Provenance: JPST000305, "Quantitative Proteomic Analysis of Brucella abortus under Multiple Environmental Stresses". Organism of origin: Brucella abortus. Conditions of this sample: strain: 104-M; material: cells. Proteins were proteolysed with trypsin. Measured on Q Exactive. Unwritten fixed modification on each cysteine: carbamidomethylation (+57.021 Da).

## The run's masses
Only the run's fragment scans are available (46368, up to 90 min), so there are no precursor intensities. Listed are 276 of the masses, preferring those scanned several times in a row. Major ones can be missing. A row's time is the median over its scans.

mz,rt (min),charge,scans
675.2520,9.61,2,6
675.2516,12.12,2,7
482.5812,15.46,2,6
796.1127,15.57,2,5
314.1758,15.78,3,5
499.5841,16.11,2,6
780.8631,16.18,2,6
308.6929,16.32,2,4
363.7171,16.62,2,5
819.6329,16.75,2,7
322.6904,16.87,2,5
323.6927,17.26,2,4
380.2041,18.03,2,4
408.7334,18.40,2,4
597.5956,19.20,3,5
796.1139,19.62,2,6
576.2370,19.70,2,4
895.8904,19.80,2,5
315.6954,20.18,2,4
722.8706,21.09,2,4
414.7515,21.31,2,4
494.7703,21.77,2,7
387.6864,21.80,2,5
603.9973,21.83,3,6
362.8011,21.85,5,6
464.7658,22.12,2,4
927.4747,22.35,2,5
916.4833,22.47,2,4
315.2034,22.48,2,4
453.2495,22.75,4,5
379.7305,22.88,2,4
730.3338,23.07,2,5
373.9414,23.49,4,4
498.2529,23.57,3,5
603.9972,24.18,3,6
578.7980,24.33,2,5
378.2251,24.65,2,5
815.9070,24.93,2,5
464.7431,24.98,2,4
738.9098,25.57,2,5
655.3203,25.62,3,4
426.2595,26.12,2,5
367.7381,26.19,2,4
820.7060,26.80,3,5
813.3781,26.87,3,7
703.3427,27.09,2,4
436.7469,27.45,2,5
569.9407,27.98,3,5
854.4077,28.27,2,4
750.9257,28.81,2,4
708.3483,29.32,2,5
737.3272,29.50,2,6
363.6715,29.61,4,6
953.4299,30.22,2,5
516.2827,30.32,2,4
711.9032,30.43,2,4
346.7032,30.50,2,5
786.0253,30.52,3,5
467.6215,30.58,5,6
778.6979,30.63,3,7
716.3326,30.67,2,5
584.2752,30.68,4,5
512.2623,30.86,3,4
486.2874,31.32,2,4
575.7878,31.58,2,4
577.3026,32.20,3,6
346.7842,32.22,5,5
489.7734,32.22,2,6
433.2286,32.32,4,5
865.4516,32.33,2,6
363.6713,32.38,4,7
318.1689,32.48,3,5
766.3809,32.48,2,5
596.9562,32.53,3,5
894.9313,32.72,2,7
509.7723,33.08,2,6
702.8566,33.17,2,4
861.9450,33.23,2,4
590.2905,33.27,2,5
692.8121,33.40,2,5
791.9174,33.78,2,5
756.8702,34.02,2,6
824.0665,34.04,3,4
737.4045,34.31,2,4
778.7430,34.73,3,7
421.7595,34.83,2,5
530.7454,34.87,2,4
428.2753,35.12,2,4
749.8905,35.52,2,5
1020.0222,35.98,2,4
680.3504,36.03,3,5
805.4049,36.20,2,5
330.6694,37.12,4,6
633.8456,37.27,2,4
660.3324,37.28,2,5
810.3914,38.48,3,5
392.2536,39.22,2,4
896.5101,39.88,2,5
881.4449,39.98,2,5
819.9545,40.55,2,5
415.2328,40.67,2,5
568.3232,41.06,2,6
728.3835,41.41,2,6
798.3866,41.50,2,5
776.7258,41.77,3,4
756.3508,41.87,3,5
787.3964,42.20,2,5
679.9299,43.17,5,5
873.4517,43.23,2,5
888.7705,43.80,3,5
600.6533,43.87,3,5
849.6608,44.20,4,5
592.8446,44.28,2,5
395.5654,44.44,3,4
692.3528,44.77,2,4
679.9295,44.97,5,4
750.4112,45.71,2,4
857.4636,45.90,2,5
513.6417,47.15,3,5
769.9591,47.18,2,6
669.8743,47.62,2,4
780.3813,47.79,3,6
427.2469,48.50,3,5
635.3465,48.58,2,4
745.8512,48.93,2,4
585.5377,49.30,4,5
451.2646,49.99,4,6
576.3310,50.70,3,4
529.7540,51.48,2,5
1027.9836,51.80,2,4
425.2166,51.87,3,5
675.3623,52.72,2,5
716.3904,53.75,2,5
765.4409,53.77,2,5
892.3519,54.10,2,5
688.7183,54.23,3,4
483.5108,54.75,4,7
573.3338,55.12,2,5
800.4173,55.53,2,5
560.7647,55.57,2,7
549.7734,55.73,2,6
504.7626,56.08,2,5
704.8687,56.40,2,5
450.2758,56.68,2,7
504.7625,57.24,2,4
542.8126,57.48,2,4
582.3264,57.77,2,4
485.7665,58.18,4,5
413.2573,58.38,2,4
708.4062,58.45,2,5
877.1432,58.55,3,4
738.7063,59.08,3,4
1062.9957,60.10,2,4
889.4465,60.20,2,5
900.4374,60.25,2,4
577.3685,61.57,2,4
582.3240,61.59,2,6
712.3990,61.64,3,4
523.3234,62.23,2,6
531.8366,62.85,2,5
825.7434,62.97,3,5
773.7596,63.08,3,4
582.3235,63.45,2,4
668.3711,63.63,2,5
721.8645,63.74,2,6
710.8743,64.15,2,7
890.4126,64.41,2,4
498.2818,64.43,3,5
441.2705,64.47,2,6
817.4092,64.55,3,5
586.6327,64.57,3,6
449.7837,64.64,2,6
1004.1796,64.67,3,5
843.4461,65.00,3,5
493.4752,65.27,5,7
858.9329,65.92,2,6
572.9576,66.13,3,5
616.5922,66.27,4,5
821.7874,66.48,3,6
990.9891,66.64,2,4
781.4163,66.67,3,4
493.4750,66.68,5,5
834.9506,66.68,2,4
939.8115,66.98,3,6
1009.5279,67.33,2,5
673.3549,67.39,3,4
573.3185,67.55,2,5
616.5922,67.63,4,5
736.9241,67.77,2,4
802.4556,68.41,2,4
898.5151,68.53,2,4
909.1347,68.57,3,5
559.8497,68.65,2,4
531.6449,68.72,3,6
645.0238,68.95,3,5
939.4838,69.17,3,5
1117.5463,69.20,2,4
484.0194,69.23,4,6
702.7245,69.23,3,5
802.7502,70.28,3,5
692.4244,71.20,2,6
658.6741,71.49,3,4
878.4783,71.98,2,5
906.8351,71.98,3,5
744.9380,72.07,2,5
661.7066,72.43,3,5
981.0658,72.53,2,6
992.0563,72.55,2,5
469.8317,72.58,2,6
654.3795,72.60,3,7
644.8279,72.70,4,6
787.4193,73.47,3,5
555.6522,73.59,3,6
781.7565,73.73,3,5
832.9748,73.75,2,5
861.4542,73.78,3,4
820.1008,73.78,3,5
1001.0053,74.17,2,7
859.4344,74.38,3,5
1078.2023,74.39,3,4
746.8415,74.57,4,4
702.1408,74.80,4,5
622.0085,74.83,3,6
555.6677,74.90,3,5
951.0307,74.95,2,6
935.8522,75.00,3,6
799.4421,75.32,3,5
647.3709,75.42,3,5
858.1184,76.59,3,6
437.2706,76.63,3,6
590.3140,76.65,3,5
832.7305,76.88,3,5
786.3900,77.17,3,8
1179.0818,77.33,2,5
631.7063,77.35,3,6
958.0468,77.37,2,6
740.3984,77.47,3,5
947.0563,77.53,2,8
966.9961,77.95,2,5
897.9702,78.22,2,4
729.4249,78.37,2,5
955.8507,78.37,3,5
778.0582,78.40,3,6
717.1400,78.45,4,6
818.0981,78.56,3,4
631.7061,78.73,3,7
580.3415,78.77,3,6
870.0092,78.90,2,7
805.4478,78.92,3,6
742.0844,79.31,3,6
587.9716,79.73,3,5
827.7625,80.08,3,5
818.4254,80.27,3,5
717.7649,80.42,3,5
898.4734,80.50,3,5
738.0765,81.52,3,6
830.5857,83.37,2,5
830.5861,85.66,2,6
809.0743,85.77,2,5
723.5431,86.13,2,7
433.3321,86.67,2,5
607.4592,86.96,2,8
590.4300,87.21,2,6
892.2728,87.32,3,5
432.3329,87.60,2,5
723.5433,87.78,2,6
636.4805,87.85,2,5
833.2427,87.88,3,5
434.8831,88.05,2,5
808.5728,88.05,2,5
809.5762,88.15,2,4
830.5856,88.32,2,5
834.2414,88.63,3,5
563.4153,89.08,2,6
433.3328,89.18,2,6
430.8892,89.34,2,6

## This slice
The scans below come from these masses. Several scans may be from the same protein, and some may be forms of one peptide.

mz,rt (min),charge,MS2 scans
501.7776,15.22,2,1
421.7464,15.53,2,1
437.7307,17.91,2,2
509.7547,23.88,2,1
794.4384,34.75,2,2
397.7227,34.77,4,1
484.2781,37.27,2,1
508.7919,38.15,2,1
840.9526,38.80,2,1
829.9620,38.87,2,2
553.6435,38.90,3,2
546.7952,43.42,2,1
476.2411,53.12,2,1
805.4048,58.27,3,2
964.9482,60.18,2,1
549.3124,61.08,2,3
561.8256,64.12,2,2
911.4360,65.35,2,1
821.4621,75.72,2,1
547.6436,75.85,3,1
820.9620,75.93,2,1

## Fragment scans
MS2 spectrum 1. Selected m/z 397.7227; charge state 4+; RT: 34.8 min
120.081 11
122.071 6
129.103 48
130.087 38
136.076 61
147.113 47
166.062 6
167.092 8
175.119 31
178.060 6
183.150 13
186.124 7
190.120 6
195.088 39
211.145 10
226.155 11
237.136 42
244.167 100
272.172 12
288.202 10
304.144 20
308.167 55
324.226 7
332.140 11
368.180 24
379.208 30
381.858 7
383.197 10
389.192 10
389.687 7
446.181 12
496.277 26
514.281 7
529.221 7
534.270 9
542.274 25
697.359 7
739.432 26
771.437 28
Match: VHAAYIGHPIIGDPK
Reliability: confident
Lower-ranked matches: none
Protein: Pseudouridine synthase (BruAb1_1005, Q57DC9)
Peak labels:
- y1-H2O, 129.103
- y1-NH3, 130.087
- imm. Y, 136.076
- y1, 147.113
- int. GH-CO, 167.092
- int. PI-CO, 183.150
- int. GH, 195.088
- int. PI, 211.145
- y2-H2O, 226.155
- b2, 237.136
- y2, 244.167
- b3, 308.167
- int. PII, 324.226
- b4, 379.208
- int. PIIGD, 496.277
- a5, 514.281
- b5, 542.274
- y7, 739.432

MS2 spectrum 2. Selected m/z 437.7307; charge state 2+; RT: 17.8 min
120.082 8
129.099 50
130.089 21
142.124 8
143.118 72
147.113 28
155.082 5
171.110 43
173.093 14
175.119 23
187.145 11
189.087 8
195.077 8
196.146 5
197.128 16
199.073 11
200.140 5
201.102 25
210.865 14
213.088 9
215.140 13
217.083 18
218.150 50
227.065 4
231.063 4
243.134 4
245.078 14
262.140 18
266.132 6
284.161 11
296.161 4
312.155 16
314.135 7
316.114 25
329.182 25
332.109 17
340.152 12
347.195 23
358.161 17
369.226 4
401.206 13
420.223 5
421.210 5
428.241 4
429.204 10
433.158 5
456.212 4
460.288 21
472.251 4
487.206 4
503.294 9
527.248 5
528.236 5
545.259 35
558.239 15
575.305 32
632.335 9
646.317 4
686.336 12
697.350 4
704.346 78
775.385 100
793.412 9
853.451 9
Match: VAEDIEAK
Reliability: confident
Lower-ranked matches: none
Protein: Transcription termination/antitermination protein NusG (nusG, Q57CP3)
Peak labels:
- a2, 143.118
- y1, 147.113
- y2-H2O, 200.140
- int. IE-CO, 215.140
- int. ED-CO, 217.083
- y2, 218.150
- int. ED-H2O, 227.065
- int. IE, 243.134
- int. ED, 245.078
- int. AED, 316.114
- y3-H2O, 329.182
- int. EDI-H2O, 340.152
- y3, 347.195
- int. EDI, 358.161
- int. EDIE, 487.206
- y5, 575.305
- y6-H2O, 686.336
- y6, 704.346
- y7, 775.385

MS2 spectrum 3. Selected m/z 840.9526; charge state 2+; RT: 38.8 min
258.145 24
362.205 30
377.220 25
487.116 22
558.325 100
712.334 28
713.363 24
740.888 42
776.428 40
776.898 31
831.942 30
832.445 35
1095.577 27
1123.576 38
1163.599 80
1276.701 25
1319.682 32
Match: VTGFLGDSKPVPVSQK plus a sodium ion in place of a proton (+21.982 Da), site not determined
Reliability: tentative
Lower-ranked matches: none
Protein: Transcription termination/antitermination protein NusG (nusG, Q57CP3), if the peptide is right
Peak labels:
- b3, 258.145
- y3, 362.205
- y5, 558.325
- b7, 712.334
- y14++, 740.888
- precursor-H2O++, 831.942
- precursor-NH3++, 832.445
- a11, 1095.577
- b11, 1123.576
- y11, 1163.599
- y12, 1276.701
- b13, 1319.682

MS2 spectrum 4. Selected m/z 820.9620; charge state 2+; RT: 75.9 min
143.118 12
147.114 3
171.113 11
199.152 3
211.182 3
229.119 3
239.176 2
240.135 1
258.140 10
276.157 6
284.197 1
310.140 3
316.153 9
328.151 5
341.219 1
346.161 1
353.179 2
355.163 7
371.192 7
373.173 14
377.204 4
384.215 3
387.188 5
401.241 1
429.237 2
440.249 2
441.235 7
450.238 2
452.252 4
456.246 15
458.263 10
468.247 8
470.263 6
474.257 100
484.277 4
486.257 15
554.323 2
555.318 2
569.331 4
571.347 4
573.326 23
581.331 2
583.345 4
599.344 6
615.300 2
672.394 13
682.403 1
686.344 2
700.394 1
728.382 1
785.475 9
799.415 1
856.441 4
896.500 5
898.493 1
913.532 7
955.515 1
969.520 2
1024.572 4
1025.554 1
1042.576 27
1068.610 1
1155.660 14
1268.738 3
Match: GLSDLIEQIVVPTEK
Reliability: confident
Lower-ranked matches: none
Protein: Transcription termination/antitermination protein NusG (nusG, Q57CP3)
Peak labels:
- a2, 143.118
- y1, 147.114
- b2, 171.113
- int. DL, 229.119
- b3-H2O, 240.135
- y2, 276.157
- int. PTE-H2O, 310.140
- int. LSD, 316.153
- int. PTE, 328.151
- int. QIV, 341.219
- b4-H2O, 355.163
- int. IEQ, 371.192
- b4, 373.173
- y3, 377.204
- int. LSDL, 429.237
- y4-H2O, 456.246
- a5, 458.263
- b5-H2O, 468.247
- int. EQIV, 470.263
- y4, 474.257
- int. LIEQ, 484.277
- b5, 486.257
- y5-H2O, 555.318
- y10-H2O++, 569.331
- a6, 571.347
- y5, 573.326
- b6-H2O, 581.331
- b6, 599.344
- y6, 672.394
- b7, 728.382
- y7, 785.475
- b8, 856.441
- y8-NH3, 896.500
- y8, 913.532
- b9, 969.520
- y9-H2O, 1024.572
- y9-NH3, 1025.554
- y9, 1042.576
- b10, 1068.610
- y10, 1155.660
- y11, 1268.738

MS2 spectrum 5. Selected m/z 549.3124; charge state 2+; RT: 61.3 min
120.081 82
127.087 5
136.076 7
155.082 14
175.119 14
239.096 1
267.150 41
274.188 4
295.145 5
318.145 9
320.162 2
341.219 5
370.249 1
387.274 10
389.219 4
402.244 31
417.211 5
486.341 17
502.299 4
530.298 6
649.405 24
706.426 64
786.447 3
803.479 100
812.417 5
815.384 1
Match: FFPGYVLVR
Reliability: confident
Lower-ranked matches: none
Protein: Transcription termination/antitermination protein NusG (nusG, Q57CP3)
Peak labels:
- imm. F, 120.081
- int. PG-CO, 127.087
- imm. Y, 136.076
- int. PG, 155.082
- y1, 175.119
- a2, 267.150
- y2, 274.188
- b2, 295.145
- int. PGY, 318.145
- int. GYV, 320.162
- y3-NH3, 370.249
- y3, 387.274
- y7++, 402.244
- int. PGYV, 417.211
- y4, 486.341
- int. PGYVL, 530.298
- y5, 649.405
- y6, 706.426
- y7-NH3, 786.447
- y7, 803.479

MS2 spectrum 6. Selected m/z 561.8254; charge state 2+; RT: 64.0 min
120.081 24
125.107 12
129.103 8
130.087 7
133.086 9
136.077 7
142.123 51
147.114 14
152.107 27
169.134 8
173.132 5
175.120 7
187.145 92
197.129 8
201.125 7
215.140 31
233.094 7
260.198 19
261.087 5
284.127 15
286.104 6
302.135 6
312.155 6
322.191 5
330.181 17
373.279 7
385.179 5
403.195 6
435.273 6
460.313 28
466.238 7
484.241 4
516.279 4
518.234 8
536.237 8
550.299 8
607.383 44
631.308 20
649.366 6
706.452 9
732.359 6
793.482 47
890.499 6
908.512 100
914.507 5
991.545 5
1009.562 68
Match: LTDSVFSLIK
Reliability: confident
Lower-ranked matches: none
Protein: Transcription termination/antitermination protein NusG (nusG, Q57CP3)
Peak labels:
- imm. F, 120.081
- y1-H2O, 129.103
- y1-NH3, 130.087
- y1, 147.114
- a2, 187.145
- b2-H2O, 197.129
- int. SL, 201.125
- b2, 215.140
- y2, 260.198
- int. DSV-H2O, 284.127
- int. DSV, 302.135
- b3-H2O, 312.155
- y3, 373.279
- y4, 460.313
- y5, 607.383
- y6, 706.452
- b7-H2O, 732.359
- y7, 793.482
- y8-H2O, 890.499
- y8, 908.512
- y9-H2O, 991.545
- y9, 1009.562

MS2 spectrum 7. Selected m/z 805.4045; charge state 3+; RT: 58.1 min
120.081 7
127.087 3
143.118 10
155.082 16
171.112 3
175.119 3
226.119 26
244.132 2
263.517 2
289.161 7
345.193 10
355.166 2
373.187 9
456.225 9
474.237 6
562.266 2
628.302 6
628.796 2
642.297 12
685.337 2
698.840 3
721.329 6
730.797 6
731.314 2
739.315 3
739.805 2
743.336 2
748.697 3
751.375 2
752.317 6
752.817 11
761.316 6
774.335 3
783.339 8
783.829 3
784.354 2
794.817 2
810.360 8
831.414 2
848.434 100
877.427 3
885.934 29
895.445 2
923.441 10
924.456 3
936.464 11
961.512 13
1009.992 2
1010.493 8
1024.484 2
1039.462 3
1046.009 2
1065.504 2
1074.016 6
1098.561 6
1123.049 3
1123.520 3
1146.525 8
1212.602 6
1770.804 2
Match: no confident match

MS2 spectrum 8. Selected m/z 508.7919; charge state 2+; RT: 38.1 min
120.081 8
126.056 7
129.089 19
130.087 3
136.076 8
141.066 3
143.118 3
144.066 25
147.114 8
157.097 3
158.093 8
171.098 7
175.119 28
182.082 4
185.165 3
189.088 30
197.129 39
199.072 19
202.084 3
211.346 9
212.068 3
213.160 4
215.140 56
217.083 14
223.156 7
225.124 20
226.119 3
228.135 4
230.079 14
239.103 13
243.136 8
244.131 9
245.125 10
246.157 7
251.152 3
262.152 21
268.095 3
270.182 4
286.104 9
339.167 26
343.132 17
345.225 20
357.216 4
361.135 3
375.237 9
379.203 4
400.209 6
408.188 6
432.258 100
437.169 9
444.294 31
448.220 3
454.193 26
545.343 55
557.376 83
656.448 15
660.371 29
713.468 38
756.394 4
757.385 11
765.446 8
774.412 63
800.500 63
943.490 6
Match: DTSGVLVVAR
Reliability: confident
Lower-ranked matches: none
Protein: Pseudouridine synthase (BruAb1_1005, Q57DC9)
Peak labels:
- y1-NH3, 158.093
- y1, 175.119
- a2, 189.088
- b2-H2O, 199.072
- b2, 217.083
- int. SGV-H2O, 226.119
- int. SGV, 244.131
- y2, 246.157
- int. GVL, 270.182
- b3-H2O, 286.104
- y3, 345.225
- int. SGVL, 357.216
- b4, 361.135
- y4, 444.294
- y5, 557.376
- y6, 656.448
- y7, 713.468
- y8, 800.500
Probably co-isolated: ELNDLGISR (2+, m/z 508.77): b2 243.136, y2 262.152, y3 375.237, y4 432.258, y5 545.343, y6 660.371, y7 774.412

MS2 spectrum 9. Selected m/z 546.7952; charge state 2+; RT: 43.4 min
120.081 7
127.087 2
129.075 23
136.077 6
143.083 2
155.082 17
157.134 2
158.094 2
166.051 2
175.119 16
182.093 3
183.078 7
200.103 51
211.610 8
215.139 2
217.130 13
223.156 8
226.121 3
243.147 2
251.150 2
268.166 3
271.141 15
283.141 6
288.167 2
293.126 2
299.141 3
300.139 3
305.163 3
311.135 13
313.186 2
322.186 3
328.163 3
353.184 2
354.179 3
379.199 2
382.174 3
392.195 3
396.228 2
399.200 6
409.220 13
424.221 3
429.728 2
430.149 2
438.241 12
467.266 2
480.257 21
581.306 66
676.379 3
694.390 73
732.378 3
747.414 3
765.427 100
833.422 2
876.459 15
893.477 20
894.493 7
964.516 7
Match: GAAQALTASFR
Reliability: confident
Lower-ranked matches: none
Protein: Pseudouridine synthase (BruAb1_1005, Q57DC9)
Peak labels:
- imm. F, 120.081
- int. AA, 143.083
- y1-NH3, 158.094
- y1, 175.119
- b3-H2O, 182.093
- b3, 200.103
- int. LT, 215.139
- int. AAQ, 271.141
- y2-NH3, 305.163
- b4-NH3, 311.135
- int. QAL, 313.186
- y2, 322.186
- b4, 328.163
- b5-NH3, 382.174
- y3-NH3, 392.195
- b5, 399.200
- y3, 409.220
- y8-H2O++, 438.241
- y4, 480.257
- y5, 581.306
- y6-H2O, 676.379
- y6, 694.390
- y7-H2O, 747.414
- y7, 765.427
- y8-NH3, 876.459
- y9, 964.516

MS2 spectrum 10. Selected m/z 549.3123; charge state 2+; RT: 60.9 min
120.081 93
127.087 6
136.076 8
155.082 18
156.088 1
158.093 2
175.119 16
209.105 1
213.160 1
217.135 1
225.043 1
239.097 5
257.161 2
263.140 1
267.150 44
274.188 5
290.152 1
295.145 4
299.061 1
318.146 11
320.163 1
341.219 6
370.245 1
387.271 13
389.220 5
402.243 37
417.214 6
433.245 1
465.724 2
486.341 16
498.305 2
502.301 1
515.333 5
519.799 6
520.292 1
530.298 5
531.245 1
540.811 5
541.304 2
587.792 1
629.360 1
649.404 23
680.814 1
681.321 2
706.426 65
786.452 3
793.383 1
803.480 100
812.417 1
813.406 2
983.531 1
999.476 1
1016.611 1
The same precursor as scan 5 and at about the same time. Recurring here: that scan's y1, y2, y3, y4, y5, y6, y7 and y7++.
Match: FFPGYVLVR
Reliability: confident
Lower-ranked matches: none
Protein: Transcription termination/antitermination protein NusG (nusG, Q57CP3)
Peak labels:
- imm. F, 120.081
- int. PG-CO, 127.087
- imm. Y, 136.076
- int. PG, 155.082
- y1-NH3, 158.093
- y1, 175.119
- int. VL, 213.160
- y2-NH3, 257.161
- int. YV, 263.140
- a2, 267.150
- y2, 274.188
- b2, 295.145
- int. PGY, 318.146
- int. GYV, 320.163
- y3-NH3, 370.245
- y3, 387.271
- y7++, 402.243
- int. PGYV, 417.214
- int. GYVL, 433.245
- y4, 486.341
- int. PGYVL, 530.298
- y5, 649.404
- y6, 706.426
- y7-NH3, 786.452
- y7, 803.480

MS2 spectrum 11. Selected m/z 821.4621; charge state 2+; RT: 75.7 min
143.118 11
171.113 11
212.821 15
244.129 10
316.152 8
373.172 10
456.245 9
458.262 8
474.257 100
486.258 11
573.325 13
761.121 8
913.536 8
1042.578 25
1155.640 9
Match: GLSDLIEQIVVPTEK via the M+1 peak
Reliability: confident
Lower-ranked matches: none
Protein: Transcription termination/antitermination protein NusG (nusG, Q57CP3)
Peak labels:
- a2, 143.118
- b2, 171.113
- int. LSD, 316.152
- b4, 373.172
- y4-H2O, 456.245
- a5, 458.262
- y4, 474.257
- b5, 486.258
- y5, 573.325
- y8, 913.536
- y9, 1042.578

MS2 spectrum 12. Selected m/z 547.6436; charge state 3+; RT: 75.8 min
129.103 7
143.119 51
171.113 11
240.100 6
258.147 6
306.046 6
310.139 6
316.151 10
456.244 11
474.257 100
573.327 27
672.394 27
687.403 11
The same neutral mass as scan 4, at another charge and at about the same time. Shared peaks include scan 4's b2, y4, y5 and y6.
Match: GLSDLIEQIVVPTEK
Reliability: fairly confident
Lower-ranked matches: none
Protein: Transcription termination/antitermination protein NusG (nusG, Q57CP3)
Peak labels:
- y1-H2O, 129.103
- a2, 143.119
- b2, 171.113
- b3, 258.147
- int. LSD, 316.151
- y4-H2O, 456.244
- y4, 474.257
- y5, 573.327
- y6, 672.394

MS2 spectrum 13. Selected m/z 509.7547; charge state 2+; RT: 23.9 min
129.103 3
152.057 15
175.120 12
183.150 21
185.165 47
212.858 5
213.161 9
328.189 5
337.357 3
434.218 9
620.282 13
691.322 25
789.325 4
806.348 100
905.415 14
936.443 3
Match: IVDAGEAGMR
Reliability: confident
Lower-ranked matches: none
Protein: Pseudouridine synthase (BruAb1_1005, Q57DC9)
Peak labels:
- y1, 175.120
- a2, 185.165
- b2, 213.161
- b3, 328.189
- y4, 434.218
- y6, 620.282
- y7, 691.322
- y8-NH3, 789.325
- y8, 806.348
- y9, 905.415

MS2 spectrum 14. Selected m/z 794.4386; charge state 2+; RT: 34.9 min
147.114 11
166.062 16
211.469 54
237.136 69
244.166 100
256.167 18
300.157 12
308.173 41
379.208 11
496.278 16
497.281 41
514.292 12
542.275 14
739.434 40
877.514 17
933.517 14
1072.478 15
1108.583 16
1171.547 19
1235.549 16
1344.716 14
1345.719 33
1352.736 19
Same neutral mass as scan 1, at another charge and at about the same time. The peaks in common include scan 1's b2, b3, b4, b5, y1, y2 and y7.
Match: VHAAYIGHPIIGDPK
Reliability: confident
Lower-ranked matches: none
Protein: Pseudouridine synthase (BruAb1_1005, Q57DC9)
Peak labels:
- y1, 147.114
- b2, 237.136
- y2, 244.166
- b3, 308.173
- b4, 379.208
- int. PIIGD, 496.278
- b5, 542.275
- y7, 739.434
- y9, 933.517
- b13, 1344.716

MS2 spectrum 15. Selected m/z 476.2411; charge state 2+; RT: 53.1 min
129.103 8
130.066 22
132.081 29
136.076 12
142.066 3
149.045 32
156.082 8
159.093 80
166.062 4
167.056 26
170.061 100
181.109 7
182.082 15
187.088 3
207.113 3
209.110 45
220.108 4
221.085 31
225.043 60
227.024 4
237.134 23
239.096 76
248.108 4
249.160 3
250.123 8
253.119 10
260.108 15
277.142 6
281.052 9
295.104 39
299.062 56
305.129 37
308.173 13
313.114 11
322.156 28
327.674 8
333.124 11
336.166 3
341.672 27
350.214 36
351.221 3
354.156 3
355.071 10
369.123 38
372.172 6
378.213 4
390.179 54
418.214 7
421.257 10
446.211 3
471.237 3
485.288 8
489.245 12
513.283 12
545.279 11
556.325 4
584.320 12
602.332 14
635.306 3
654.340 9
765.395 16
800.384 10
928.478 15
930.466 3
Match: WYIVHAY
Reliability: confident
Lower-ranked matches: none
Protein: Transcription termination/antitermination protein NusG (nusG, Q57CP3)
Peak labels:
- imm. Y, 136.076
- imm. W, 159.093
- y1, 182.082
- y2, 253.119
- int. VHA, 308.173
- a2, 322.156
- y3, 390.179
- int. IVHA, 421.257
- y4-H2O, 471.237
- y4, 489.245
- int. YIVH, 513.283
- y5, 602.332
- y6, 765.395

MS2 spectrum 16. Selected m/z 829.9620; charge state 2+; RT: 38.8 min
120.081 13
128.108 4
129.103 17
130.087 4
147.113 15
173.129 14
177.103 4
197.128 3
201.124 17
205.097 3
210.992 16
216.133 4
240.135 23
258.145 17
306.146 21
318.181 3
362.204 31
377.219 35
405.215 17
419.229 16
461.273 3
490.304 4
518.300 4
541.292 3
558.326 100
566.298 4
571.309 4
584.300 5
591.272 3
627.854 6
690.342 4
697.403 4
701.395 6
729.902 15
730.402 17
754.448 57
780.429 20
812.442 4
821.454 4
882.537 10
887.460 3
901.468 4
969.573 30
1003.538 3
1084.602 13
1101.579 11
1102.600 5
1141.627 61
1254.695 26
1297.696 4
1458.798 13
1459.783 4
Match: VTGFLGDSKPVPVSQK
Reliability: confident
Lower-ranked matches: none
Protein: Transcription termination/antitermination protein NusG (nusG, Q57CP3)
Peak labels:
- imm. F, 120.081
- y1-H2O, 129.103
- y1-NH3, 130.087
- y1, 147.113
- a2, 173.129
- int. GF-CO, 177.103
- int. PV, 197.128
- b2, 201.124
- int. GF, 205.097
- int. SK, 216.133
- b3-H2O, 240.135
- b3, 258.145
- int. TGF, 306.146
- int. GFL, 318.181
- y3, 362.204
- a4, 377.219
- b4, 405.215
- int. TGFL, 419.229
- y4, 461.273
- a5, 490.304
- b5, 518.300
- y5-NH3, 541.292
- y5, 558.326
- y11++, 571.309
- y12++, 627.854
- b7, 690.342
- y13++, 701.395
- y14++, 729.902
- y14++ isotope, 730.402
- y7, 754.448
- y15++, 780.429
- precursor-NH3++, 821.454
- y8, 882.537
- b9-H2O, 887.460
- y9, 969.573
- y10, 1084.602
- y11, 1141.627
- y12, 1254.695
- y14, 1458.798

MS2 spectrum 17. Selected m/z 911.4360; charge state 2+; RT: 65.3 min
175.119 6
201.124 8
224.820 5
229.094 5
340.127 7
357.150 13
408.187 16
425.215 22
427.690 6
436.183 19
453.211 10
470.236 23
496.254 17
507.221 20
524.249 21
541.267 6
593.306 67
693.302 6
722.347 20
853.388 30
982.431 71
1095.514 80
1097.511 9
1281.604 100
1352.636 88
Match: AGNNLAWLEMEPYTGR
Reliability: confident
Lower-ranked matches: none
Protein: Pseudouridine synthase (BruAb1_1005, Q57DC9)
Peak labels:
- y1, 175.119
- int. NN, 229.094
- b4-NH3, 340.127
- b4, 357.150
- b5-NH3, 453.211
- b5, 470.236
- y4, 496.254
- b6-NH3, 524.249
- b6, 541.267
- y5, 593.306
- y6, 722.347
- y7, 853.388
- y8, 982.431
- y9, 1095.514
- y10, 1281.604
- y11, 1352.636

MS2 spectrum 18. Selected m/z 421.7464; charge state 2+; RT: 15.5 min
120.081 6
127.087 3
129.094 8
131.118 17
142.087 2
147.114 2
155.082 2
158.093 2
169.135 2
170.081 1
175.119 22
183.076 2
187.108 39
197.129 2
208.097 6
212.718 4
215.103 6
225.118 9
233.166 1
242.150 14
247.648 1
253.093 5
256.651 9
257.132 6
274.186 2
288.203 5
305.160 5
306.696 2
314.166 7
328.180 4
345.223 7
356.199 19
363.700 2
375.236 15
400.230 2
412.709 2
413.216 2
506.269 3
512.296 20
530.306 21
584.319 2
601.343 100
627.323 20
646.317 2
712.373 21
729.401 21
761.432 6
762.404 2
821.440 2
Match: IQAGQAVR
Reliability: confident
Lower-ranked matches: none
Protein: Pseudouridine synthase (BruAb1_1005, Q57DC9)
Peak labels:
- y1-NH3, 158.093
- y1, 175.119
- b2, 242.150
- y2, 274.186
- y3, 345.223
- y5, 530.306
- y6-NH3, 584.319
- y6, 601.343
- y7-NH3, 712.373
- y7, 729.401

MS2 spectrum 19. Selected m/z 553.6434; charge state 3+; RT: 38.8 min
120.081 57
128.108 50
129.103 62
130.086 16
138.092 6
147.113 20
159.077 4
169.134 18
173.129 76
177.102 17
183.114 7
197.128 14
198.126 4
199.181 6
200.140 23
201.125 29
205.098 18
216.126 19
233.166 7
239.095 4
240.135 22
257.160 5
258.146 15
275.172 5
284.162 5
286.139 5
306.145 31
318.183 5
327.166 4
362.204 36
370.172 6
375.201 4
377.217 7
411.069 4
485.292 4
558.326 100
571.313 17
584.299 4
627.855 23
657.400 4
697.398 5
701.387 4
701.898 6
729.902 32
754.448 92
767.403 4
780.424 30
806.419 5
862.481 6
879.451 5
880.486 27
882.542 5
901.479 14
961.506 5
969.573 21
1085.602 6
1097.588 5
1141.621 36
The same neutral mass as scan 16, in a different charge state and at about the same time. The peaks in common include that scan's y8, y9, y11, y11++, y12++, y13++, y14++ and y15++.
Match: VTGFLGDSKPVPVSQK
Reliability: confident
Lower-ranked matches: none
Protein: Transcription termination/antitermination protein NusG (nusG, Q57CP3)
Peak labels:
- imm. F, 120.081
- y1-H2O, 129.103
- y1-NH3, 130.086
- y2++, 138.092
- y1, 147.113
- int. TG, 159.077
- int. PV-CO, 169.134
- a2, 173.129
- int. GF-CO, 177.102
- b2-H2O, 183.114
- int. PV, 197.128
- b2, 201.125
- int. GF, 205.098
- b3-H2O, 240.135
- y2-H2O, 257.160
- b3, 258.146
- y2, 275.172
- int. PVS, 284.162
- int. LGD, 286.139
- int. TGF, 306.145
- int. GFL, 318.183
- y3, 362.204
- int. GFLG, 375.201
- y9++, 485.292
- y5, 558.326
- y11++, 571.313
- y12++, 627.855
- y6, 657.400
- y13++, 701.387
- y14++, 729.902
- y7, 754.448
- y15++, 780.424
- y8, 882.542
- y9, 969.573
- y11, 1141.621

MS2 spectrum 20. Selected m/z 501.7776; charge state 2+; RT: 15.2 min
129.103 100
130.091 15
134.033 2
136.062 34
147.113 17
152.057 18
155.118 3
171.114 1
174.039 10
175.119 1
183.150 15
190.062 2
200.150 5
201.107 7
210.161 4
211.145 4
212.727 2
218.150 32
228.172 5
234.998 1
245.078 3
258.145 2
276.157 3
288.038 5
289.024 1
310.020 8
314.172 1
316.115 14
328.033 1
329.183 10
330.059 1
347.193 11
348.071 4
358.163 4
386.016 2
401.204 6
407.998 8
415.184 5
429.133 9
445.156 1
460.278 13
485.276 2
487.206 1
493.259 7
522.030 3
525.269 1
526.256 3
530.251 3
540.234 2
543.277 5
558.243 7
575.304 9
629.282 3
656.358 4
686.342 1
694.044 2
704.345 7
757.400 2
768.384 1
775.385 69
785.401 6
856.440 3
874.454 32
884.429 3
Relative to scan 2, the neutral mass is about 128.09 Da heavier. Recurring here: that scan's y1, y2, y3, y5, y6 and y7.
Match: KVAEDIEAK
Reliability: confident
Lower-ranked matches: none
Protein: Transcription termination/antitermination protein NusG (nusG, Q57CP3)
Peak labels:
- y1-H2O, 129.103
- y1, 147.113
- int. VA, 171.114
- b2-H2O, 210.161
- b2-NH3, 211.145
- y2, 218.150
- b2, 228.172
- int. ED, 245.078
- int. IEA, 314.172
- int. AED, 316.115
- y3-H2O, 329.183
- y3, 347.193
- int. EDI, 358.163
- int. VAED, 415.184
- y4, 460.278
- int. EDIE, 487.206
- precursor-NH3++, 493.259
- b5-H2O, 525.269
- b5-NH3, 526.256
- b5, 543.277
- y5, 575.304
- b6, 656.358
- y6-H2O, 686.342
- y6, 704.345
- b7-NH3, 768.384
- y7, 775.385
- b7, 785.401
- b8, 856.440
- y8, 874.454

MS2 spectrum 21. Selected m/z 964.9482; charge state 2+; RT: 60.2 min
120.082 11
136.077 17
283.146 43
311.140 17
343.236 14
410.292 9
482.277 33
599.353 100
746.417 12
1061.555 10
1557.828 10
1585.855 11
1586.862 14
Match: YFEADQNWEFPGGIQK
Reliability: fairly confident
Lower-ranked matches: none
Protein: Pseudouridine synthase (BruAb1_1005, Q57DC9)
Peak labels:
- imm. F, 120.082
- imm. Y, 136.077
- a2, 283.146
- b2, 311.140
- y6, 599.353
- y7, 746.417
- y9, 1061.555

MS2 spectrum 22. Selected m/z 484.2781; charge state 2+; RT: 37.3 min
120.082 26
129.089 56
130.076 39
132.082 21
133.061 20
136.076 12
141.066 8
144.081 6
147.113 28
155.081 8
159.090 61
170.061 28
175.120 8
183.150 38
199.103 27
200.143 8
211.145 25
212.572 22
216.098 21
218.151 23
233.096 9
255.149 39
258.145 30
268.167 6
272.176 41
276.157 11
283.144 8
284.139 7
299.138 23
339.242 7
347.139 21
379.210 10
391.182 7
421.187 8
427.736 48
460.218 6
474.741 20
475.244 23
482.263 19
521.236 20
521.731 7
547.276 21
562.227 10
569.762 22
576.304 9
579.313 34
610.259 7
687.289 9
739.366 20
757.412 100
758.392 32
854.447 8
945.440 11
Match: IPPLGVDEK
Reliability: confident
Lower-ranked matches: none
Protein: Pseudouridine synthase (BruAb1_1005, Q57DC9)
Peak labels:
- y1, 147.113
- a2, 183.150
- b2, 211.145
- y2-H2O, 258.145
- int. PLG, 268.167
- y2, 276.157
- y7++, 379.210
- y3, 391.182
- y8++, 427.736
- int. PLGVD, 482.263
- y5, 547.276
- int. PPLGVD, 579.313
- y7, 757.412

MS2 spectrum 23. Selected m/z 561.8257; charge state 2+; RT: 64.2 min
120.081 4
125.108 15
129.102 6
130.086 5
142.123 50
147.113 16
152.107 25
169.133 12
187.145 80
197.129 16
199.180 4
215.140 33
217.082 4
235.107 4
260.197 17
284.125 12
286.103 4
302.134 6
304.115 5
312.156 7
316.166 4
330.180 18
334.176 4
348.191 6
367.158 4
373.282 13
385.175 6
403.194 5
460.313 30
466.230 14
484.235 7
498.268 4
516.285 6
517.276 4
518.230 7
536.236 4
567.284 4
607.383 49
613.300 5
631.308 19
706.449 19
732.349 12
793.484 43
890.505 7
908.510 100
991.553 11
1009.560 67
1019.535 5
The same precursor as scan 6 and at about the same time. Shared peaks include that scan's y2, y3, y4, y5, y6, y7, y8 and y9.
Match: LTDSVFSLIK
Reliability: confident
Lower-ranked matches: none
Protein: Transcription termination/antitermination protein NusG (nusG, Q57CP3)
Peak labels:
- imm. F, 120.081
- y1-H2O, 129.102
- y1-NH3, 130.086
- y1, 147.113
- a2, 187.145
- b2-H2O, 197.129
- b2, 215.140
- int. TD, 217.082
- int. FS, 235.107
- y2, 260.197
- int. DSV-H2O, 284.125
- int. TDS-H2O, 286.103
- int. DSV, 302.134
- int. TDS, 304.115
- b3-H2O, 312.156
- int. SVF-H2O, 316.166
- int. FSL-H2O, 330.180
- int. SVF, 334.176
- int. FSL, 348.191
- y3, 373.282
- y4, 460.313
- y5, 607.383
- y6, 706.449
- y7, 793.484
- y8-H2O, 890.505
- y8, 908.510
- y9-H2O, 991.553
- y9, 1009.560

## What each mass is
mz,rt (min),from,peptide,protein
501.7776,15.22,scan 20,KVAEDIEAK,nusG
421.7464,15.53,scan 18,IQAGQAVR,Pseudouridine synthase (Q57DC9)
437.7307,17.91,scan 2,VAEDIEAK,nusG
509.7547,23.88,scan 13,IVDAGEAGMR,Pseudouridine synthase (Q57DC9)
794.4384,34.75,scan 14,VHAAYIGHPIIGDPK,Pseudouridine synthase (Q57DC9)
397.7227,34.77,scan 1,VHAAYIGHPIIGDPK,Pseudouridine synthase (Q57DC9)
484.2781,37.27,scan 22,IPPLGVDEK,Pseudouridine synthase (Q57DC9)
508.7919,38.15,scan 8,DTSGVLVVAR,Pseudouridine synthase (Q57DC9)
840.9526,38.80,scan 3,"VTGFLGDSKPVPVSQK and a sodium ion in place of a proton (+21.982 Da), position not fixed by the fragments (only a guess)","nusG, if the peptide is right"
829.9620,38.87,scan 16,VTGFLGDSKPVPVSQK,nusG
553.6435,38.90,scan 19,VTGFLGDSKPVPVSQK,nusG
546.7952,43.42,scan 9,GAAQALTASFR,Pseudouridine synthase (Q57DC9)
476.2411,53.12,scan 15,WYIVHAY,nusG
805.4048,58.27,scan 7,unknown,-
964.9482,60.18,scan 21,YFEADQNWEFPGGIQK,Pseudouridine synthase (Q57DC9)
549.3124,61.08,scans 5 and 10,FFPGYVLVR,nusG
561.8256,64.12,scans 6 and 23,LTDSVFSLIK,nusG
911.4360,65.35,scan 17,AGNNLAWLEMEPYTGR,Pseudouridine synthase (Q57DC9)
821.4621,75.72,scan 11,GLSDLIEQIVVPTEK via the M+1 peak,nusG
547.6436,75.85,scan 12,GLSDLIEQIVVPTEK,nusG
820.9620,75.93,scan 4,GLSDLIEQIVVPTEK,nusG

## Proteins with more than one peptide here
- Scans 1, 8, 9, 13, 14, 17, 18, 21 and 22: 8 peptides of Pseudouridine synthase (BruAb1_1005, Q57DC9). These scans cover residues 8-17, 56-72, 147-156, 159-169, 230-245 and 251-281 of its 326 residues.
- Scans 2, 4, 5, 6, 10, 11, 12, 15, 16, 19, 20 and 23: 7 peptides of Transcription termination/antitermination protein NusG (nusG, Q57CP3). These scans cover residues 5-11, 17-25, 30-44, 60-68, 71-80 and 85-100 of its 175 residues. Scan 3 may belong here too.